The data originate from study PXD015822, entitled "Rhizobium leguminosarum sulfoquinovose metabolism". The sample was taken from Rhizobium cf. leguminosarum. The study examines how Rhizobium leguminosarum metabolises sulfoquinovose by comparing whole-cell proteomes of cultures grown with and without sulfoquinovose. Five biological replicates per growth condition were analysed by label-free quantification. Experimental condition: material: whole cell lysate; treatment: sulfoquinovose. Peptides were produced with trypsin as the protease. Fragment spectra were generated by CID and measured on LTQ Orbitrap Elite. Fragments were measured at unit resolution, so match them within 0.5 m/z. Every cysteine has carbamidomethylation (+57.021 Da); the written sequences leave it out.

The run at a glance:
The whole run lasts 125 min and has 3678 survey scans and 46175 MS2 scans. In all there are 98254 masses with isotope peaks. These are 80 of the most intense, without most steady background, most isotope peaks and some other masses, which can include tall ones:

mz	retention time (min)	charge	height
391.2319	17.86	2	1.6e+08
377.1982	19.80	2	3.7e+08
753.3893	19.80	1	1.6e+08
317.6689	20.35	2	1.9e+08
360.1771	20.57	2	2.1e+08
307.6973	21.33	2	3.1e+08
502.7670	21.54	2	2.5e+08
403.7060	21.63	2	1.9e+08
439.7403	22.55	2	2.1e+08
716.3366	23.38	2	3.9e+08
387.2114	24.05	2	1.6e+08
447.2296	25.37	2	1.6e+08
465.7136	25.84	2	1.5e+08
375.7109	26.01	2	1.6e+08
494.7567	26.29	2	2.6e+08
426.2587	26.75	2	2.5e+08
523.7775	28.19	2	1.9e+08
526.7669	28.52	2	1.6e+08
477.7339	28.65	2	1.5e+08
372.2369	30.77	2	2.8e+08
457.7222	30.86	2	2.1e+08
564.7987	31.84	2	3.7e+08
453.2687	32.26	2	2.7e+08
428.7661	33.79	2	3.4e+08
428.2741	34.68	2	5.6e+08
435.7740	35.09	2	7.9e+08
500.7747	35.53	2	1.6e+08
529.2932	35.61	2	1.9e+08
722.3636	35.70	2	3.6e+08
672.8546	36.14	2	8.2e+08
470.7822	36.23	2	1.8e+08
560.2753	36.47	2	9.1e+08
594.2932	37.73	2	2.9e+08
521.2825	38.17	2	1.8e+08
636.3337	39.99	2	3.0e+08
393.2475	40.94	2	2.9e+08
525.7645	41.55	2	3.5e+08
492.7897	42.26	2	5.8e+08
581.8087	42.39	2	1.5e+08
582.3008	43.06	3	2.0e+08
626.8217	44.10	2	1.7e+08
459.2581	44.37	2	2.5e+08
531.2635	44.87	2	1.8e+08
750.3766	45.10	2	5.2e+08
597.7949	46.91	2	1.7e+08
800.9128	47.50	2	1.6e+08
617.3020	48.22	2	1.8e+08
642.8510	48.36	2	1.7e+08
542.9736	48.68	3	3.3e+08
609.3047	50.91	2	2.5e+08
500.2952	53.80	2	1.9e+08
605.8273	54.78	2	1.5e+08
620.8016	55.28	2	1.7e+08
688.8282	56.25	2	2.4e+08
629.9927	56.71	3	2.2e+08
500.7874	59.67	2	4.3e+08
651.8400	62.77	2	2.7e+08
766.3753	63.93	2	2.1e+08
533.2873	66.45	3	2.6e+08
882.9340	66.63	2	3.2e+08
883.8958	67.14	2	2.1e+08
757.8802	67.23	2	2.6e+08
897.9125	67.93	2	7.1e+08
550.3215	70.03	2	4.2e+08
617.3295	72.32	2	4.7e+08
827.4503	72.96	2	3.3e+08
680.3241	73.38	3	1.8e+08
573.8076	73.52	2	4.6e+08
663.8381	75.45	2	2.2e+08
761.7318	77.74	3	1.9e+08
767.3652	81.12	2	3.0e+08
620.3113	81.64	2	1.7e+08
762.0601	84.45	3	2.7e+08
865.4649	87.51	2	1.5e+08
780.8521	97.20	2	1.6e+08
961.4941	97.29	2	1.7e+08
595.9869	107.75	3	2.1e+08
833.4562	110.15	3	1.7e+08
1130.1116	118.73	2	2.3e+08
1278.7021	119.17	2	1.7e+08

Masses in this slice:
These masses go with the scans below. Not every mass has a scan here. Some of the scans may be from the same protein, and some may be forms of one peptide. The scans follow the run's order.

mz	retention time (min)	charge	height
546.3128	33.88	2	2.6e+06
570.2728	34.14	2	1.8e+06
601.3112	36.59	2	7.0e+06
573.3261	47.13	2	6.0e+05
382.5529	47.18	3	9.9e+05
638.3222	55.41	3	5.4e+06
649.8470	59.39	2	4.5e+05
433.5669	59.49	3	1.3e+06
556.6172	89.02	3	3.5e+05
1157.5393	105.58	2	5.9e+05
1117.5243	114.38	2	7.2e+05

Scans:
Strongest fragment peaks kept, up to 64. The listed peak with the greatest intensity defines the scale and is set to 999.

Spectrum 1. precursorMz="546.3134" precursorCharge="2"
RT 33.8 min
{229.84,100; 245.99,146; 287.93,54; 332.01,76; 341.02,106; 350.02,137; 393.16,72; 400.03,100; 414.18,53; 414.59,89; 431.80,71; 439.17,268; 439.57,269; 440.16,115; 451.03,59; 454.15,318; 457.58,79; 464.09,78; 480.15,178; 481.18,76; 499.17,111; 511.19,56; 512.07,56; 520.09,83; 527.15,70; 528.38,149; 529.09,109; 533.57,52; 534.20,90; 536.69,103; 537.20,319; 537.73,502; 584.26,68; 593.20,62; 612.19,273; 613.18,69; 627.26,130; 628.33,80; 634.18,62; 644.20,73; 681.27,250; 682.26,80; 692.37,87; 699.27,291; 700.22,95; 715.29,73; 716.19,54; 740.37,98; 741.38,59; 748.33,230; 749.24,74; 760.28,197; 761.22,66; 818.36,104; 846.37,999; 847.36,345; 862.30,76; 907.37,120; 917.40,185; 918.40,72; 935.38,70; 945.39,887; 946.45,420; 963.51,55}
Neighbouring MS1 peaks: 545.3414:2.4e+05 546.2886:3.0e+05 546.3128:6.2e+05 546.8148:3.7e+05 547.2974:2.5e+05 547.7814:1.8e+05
Candidates:
- RNEVISFVK (0.99)
From: Methionine--tRNA ligase (metG, A0A179BBI9, Rhizobium leguminosarum)
Assigned peaks: [(846.37, "b7"), (945.39, "b8"), (946.45, "b8 iso1"), (847.36, "b7 iso1"), (537.20, "p-H2O 2+"), (699.27, "b6"), (612.19, "b5"), (681.27, "b6-H2O"), (917.40, "y8-H2O or a8"), (480.15, "y4"), (245.99, "y2"), (499.17, "b4"), (818.36, "a7"), (400.03, "b3"), (700.22, "b6 iso1"), (692.37, "y6"), (393.16, "y3"), (935.38, "y8"), (613.18, "b5 iso1"), (584.26, "a5"), (593.20, "y5")]

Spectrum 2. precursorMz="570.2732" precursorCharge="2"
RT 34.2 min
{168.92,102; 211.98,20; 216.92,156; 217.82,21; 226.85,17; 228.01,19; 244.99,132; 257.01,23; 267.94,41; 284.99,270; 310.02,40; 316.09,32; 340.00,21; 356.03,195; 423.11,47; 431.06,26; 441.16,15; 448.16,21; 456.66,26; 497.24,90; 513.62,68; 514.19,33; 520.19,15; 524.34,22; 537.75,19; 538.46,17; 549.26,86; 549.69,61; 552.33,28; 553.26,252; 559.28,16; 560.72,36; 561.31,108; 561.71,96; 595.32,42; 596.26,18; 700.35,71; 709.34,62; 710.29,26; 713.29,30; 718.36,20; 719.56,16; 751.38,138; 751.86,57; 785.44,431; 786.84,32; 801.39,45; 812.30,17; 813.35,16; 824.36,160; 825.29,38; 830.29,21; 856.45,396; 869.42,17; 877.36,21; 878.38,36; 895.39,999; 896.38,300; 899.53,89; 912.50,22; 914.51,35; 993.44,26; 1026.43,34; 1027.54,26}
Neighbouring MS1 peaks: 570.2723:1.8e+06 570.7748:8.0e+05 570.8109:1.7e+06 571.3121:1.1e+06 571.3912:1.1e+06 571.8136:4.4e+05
Candidates:
- LMADNGDIYK (0.99)
From: Methionine--tRNA ligase (metG, A0A179BBI9, Rhizobium leguminosarum)
Assigned peaks: [(895.39, "y8"), (896.38, "y8 iso1"), (824.36, "y7"), (244.99, "b2"), (561.31, "p-H2O 2+"), (709.34, "y6"), (423.11, "y3"), (595.32, "y5"), (310.02, "y2"), (825.29, "y7 iso1"), (878.38, "y8-NH3"), (1026.43, "y9"), (316.09, "b3"), (710.29, "y6 iso1"), (431.06, "b4"), (993.44, "b9"), (1027.54, "y9 iso1"), (448.16, "y8 2+"), (830.29, "b8"), (877.36, "y8-H2O"), (596.26, "y5 iso1"), (812.30, "b8-H2O")]

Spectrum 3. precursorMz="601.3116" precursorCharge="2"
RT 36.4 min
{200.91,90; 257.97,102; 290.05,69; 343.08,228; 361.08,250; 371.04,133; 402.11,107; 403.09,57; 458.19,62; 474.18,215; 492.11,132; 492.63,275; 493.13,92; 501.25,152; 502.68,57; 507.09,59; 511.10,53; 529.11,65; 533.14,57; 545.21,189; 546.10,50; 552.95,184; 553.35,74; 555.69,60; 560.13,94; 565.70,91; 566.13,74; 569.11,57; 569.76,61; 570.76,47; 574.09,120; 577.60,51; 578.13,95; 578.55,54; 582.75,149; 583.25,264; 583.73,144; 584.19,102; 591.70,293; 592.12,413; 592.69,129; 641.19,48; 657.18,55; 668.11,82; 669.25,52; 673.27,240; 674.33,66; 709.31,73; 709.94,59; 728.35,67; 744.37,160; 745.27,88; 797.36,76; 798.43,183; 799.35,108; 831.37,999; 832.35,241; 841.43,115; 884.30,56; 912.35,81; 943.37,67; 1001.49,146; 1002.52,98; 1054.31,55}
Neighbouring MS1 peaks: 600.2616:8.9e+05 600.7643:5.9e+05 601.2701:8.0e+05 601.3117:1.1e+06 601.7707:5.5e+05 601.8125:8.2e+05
Candidates:
- AEGISAQALADR (0.99)
From: a variant or close relative of Methionine--tRNA ligase (metG, A0A179BBI9, Rhizobium leguminosarum)
Assigned peaks: [(831.37, "y8"), (592.12, "p-H2O 2+"), (361.08, "y3"), (832.35, "y8 iso1"), (673.27, "y6"), (343.08, "a4 or y3-H2O"), (474.18, "y4"), (545.21, "y5"), (744.37, "y7"), (501.25, "y10 2+ or a6"), (1001.49, "y10"), (371.04, "b4"), (841.43, "b9"), (257.97, "b3"), (1002.52, "y10 iso1"), (565.70, "y11 2+"), (200.91, "b2"), (745.27, "y7 iso1"), (912.35, "b10"), (290.05, "y2"), (728.35, "b8"), (674.33, "y6 iso1"), (529.11, "b6"), (458.19, "b5"), (657.18, "b7"), (511.10, "b6-H2O"), (546.10, "y5 iso1")]

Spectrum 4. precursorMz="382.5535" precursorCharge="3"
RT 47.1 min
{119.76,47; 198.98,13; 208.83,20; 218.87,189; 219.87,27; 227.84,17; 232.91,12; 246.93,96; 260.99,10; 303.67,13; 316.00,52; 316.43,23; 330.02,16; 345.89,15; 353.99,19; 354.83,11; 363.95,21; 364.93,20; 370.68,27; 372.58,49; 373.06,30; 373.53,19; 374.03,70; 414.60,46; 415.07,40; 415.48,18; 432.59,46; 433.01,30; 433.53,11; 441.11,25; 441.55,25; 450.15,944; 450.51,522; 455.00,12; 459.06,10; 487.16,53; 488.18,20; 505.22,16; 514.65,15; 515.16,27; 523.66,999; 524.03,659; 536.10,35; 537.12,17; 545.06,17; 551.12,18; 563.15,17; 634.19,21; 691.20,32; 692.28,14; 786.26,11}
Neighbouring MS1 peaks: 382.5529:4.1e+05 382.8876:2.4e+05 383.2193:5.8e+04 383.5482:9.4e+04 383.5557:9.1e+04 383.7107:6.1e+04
Candidates:
- VFAHGFLLNK (0.99)
From: Methionine--tRNA ligase (metG, A0A179BBI9, Rhizobium leguminosarum)
Assigned peaks: [(523.66, "y9 2+"), (450.15, "y8 2+"), (218.87, "a2"), (246.93, "b2"), (374.03, "y3"), (487.16, "y4"), (414.60, "y7 2+"), (691.20, "y6"), (634.19, "y5"), (488.18, "y4 iso1"), (692.28, "y6 iso1")]

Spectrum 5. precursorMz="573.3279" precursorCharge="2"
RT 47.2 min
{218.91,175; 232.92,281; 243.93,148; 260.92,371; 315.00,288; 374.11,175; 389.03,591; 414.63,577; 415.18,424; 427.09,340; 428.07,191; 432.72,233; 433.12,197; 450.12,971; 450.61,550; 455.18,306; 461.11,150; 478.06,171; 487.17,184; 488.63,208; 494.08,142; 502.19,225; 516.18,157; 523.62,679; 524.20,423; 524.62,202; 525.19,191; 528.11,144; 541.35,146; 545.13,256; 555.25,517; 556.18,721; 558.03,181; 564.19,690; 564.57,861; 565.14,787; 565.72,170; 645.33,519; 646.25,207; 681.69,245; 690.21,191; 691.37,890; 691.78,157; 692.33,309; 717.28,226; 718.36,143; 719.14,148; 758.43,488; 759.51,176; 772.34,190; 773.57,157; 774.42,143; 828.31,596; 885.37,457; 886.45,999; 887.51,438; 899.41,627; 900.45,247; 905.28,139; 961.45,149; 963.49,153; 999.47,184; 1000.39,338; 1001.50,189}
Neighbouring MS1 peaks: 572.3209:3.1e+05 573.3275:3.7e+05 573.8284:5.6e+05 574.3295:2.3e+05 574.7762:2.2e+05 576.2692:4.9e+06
Same neutral mass as scan 4, at another charge and at about the same time. The peaks in common include scan 4's y3, y4, y6, y7 2+, y8 2+ and y9 2+.
Candidates:
- VFAHGFLLNK (0.99)
From: Methionine--tRNA ligase (metG, A0A179BBI9, Rhizobium leguminosarum)
Assigned peaks: [(450.12, "y8 2+"), (691.37, "y6"), (564.57, "p-H2O 2+"), (523.62, "y9 2+"), (899.41, "y8"), (828.31, "y7"), (414.63, "y7 2+"), (885.37, "b8"), (260.92, "y2"), (455.18, "b4"), (900.45, "y8 iso1"), (772.34, "b7"), (487.17, "y4"), (999.47, "b9"), (374.11, "y3"), (494.08, "b5-H2O")]

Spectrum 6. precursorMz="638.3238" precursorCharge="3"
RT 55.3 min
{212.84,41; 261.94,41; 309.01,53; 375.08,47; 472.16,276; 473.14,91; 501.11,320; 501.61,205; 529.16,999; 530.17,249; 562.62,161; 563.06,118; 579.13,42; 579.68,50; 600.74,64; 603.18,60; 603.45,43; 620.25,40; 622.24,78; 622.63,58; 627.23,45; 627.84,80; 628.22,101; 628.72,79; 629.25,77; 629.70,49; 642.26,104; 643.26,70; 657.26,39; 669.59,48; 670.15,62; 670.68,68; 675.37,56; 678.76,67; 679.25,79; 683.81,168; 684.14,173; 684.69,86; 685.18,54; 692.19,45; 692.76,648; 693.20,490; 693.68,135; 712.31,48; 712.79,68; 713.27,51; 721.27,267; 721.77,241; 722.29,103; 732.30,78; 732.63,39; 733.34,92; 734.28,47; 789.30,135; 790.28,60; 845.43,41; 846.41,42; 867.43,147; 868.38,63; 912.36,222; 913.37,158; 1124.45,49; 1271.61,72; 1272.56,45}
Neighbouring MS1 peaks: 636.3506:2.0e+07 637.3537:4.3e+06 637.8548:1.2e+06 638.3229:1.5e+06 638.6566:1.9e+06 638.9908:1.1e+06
Candidates:
- LLAHYEANPDFIGPAER (0.90)
From: a variant or close relative of Methionine--tRNA ligase (metG, A0A179BBI9, Rhizobium leguminosarum)
Assigned peaks: [(529.16, "y5"), (692.76, "b12 2+"), (501.11, "y9 2+"), (472.16, "y4"), (721.27, "b13 2+"), (530.17, "y5 iso1"), (912.36, "b8"), (683.81, "b12-H2O 2+"), (562.62, "b10 2+"), (913.37, "b8 iso1"), (789.30, "y7"), (642.26, "y6"), (473.14, "y4 iso1"), (1271.61, "b11"), (790.28, "y7 iso1"), (1124.45, "b10"), (712.31, "b13-H2O 2+"), (375.08, "y3"), (1272.56, "b11 iso1"), (627.23, "b11-H2O 2+")]

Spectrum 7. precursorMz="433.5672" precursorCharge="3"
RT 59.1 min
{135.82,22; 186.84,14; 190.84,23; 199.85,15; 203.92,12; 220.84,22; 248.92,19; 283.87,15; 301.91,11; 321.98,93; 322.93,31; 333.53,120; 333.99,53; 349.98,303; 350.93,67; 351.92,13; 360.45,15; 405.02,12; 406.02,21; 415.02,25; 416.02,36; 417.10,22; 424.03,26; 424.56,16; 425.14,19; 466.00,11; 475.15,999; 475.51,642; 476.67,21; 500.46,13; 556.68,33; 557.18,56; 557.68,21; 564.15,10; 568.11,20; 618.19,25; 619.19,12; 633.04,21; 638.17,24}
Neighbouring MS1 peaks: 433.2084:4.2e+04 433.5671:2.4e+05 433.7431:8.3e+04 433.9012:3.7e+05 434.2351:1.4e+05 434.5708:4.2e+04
Candidates:
- YWPADVHIIGK (0.95)
From: Methionine--tRNA ligase (metG, A0A179BBI9, Rhizobium leguminosarum)
Assigned peaks: [(475.15, "y9 2+"), (349.98, "b2"), (333.53, "y6 2+"), (321.98, "a2"), (350.93, "b2 iso1")]

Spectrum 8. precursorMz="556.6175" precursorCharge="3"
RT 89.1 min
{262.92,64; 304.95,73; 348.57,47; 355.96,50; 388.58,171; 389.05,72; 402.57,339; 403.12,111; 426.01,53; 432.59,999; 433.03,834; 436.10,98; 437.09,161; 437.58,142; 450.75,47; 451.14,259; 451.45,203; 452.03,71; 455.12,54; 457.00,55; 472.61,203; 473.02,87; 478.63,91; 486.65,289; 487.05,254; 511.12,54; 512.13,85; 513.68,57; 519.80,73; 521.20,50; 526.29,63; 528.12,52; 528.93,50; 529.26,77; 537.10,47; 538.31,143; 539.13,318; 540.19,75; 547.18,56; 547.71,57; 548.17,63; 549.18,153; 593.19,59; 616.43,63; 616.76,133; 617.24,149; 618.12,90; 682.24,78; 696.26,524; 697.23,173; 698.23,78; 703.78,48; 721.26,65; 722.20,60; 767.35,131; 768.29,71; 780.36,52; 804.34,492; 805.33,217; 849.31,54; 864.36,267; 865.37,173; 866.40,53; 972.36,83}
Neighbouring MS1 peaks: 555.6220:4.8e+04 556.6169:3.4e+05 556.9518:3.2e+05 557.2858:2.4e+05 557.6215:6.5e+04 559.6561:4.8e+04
Candidates:
- FHAVYWPAFLMSAK (0.99)
From: Methionine--tRNA ligase (metG, A0A179BBI9, Rhizobium leguminosarum)
Assigned peaks: [(432.59, "y8 2+"), (696.26, "y6"), (804.34, "b6"), (402.57, "b6 2+"), (486.65, "b8 2+"), (864.36, "y8"), (451.14, "b7 2+"), (805.33, "b6 iso1"), (865.37, "y8 iso1"), (697.23, "y6 iso1"), (437.09, "b4-H2O"), (549.18, "y5"), (617.24, "b10 2+"), (767.35, "y7"), (436.10, "y4"), (972.36, "b8"), (682.24, "b11 2+"), (768.29, "y7 iso1"), (455.12, "b4"), (348.57, "y6 2+")]

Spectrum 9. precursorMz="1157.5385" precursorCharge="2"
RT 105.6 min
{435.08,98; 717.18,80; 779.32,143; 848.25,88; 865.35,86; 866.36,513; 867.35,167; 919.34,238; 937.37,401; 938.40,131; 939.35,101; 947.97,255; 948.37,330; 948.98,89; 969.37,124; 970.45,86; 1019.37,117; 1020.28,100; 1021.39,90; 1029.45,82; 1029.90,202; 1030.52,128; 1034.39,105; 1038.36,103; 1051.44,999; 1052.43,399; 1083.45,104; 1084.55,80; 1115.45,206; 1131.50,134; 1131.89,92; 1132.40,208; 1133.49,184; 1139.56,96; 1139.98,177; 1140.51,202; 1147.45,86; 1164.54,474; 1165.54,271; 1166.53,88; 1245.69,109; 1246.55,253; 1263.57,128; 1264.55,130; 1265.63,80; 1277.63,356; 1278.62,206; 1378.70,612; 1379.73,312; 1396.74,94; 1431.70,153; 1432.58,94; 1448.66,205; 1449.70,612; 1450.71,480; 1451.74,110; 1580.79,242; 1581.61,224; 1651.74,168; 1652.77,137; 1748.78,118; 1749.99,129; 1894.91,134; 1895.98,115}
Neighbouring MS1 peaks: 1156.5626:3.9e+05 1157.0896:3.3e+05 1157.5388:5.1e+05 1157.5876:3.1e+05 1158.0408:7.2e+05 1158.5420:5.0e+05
Candidates:
- NSGEFQAMATLLNASNDDFIR (0.99)
From: Methionine--tRNA ligase (metG, A0A179BBI9, Rhizobium leguminosarum)
Assigned peaks: [(1051.44, "y9"), (1449.70, "y13"), (1378.70, "y12"), (866.36, "y7"), (1450.71, "y13 iso1"), (1164.54, "y10"), (937.37, "y8"), (1052.43, "y9 iso1"), (1277.63, "y11"), (1379.73, "y12 iso1"), (1165.54, "y10 iso1"), (1246.55, "b12-NH3"), (1580.79, "y14"), (919.34, "b9-NH3"), (1581.61, "y14 iso1"), (1132.40, "b11-H2O"), (1278.62, "y11 iso1"), (1448.66, "b14"), (1651.74, "y15"), (867.35, "y7 iso1"), (1431.70, "y13-H2O or b14-NH3"), (779.32, "y6"), (1652.77, "y15 iso1"), (938.40, "y8 iso1"), (1263.57, "b12"), (1019.37, "b10-H2O"), (1034.39, "y9-NH3"), (848.25, "b8-NH3"), (865.35, "b8"), (717.18, "b7-NH3")]

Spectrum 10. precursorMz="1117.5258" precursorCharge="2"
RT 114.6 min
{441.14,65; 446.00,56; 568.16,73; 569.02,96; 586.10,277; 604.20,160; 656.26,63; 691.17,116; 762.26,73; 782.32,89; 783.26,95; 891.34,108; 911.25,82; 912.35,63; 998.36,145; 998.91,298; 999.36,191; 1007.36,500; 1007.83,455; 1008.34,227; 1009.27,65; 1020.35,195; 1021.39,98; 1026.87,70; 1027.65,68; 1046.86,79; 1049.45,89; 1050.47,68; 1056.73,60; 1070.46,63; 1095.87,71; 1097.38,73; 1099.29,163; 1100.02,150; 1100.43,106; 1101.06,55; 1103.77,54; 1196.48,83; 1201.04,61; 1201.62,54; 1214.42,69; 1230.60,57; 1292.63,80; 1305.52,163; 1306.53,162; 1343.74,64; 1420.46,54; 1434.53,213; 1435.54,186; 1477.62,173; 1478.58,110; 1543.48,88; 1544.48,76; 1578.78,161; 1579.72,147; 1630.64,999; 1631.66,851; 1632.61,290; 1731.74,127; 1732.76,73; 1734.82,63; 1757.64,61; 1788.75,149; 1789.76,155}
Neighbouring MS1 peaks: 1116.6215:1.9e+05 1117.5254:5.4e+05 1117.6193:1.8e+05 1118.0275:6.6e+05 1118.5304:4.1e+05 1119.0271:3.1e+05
Candidates:
- YGPQGTPVEWVEEASYFFK (0.99)
From: Methionine--tRNA ligase (metG, A0A179BBI9, Rhizobium leguminosarum)
Assigned peaks: [(1630.64, "y13"), (1631.66, "y13 iso1"), (1007.36, "y17 2+"), (586.10, "b6-H2O"), (1434.53, "y11"), (1020.35, "y8"), (1435.54, "y11 iso1"), (1305.52, "y10"), (1306.53, "y10 iso1"), (604.20, "b6 or y4"), (1789.76, "y15 iso1"), (1788.75, "y15"), (998.36, "y17-H2O 2+"), (1731.74, "y14"), (691.17, "y5"), (891.34, "y7"), (1021.39, "y8 iso1"), (783.26, "b8-NH3"), (782.32, "b8-H2O"), (1543.48, "b14"), (1196.48, "b11-H2O"), (911.25, "b9-H2O"), (1544.48, "b14 iso1"), (1097.38, "b10-H2O"), (1732.76, "y14 iso1"), (762.26, "y6"), (1026.87, "y18-H2O 2+"), (1214.42, "b11"), (441.14, "y3"), (446.00, "b4")]

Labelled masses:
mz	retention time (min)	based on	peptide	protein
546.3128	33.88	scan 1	RNEVISFVK	metG
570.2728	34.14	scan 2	LMADNGDIYK	metG
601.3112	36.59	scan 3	AEGISAQALADR	a variant or close relative of metG
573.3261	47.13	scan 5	VFAHGFLLNK	metG
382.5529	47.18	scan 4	VFAHGFLLNK	metG
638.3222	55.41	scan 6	LLAHYEANPDFIGPAER	a variant or close relative of metG
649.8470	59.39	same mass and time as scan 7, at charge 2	YWPADVHIIGK	metG
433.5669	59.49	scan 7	YWPADVHIIGK	metG
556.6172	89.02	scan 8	FHAVYWPAFLMSAK	metG
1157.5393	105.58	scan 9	NSGEFQAMATLLNASNDDFIR	metG
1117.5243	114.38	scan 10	YGPQGTPVEWVEEASYFFK	metG

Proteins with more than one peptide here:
- Scans 1, 2, 3, 4, 5, 6, 7, 8, 9 and 10: 9 peptides of Methionine--tRNA ligase (metG, A0A179BBI9, Rhizobium leguminosarum) or of its close relatives.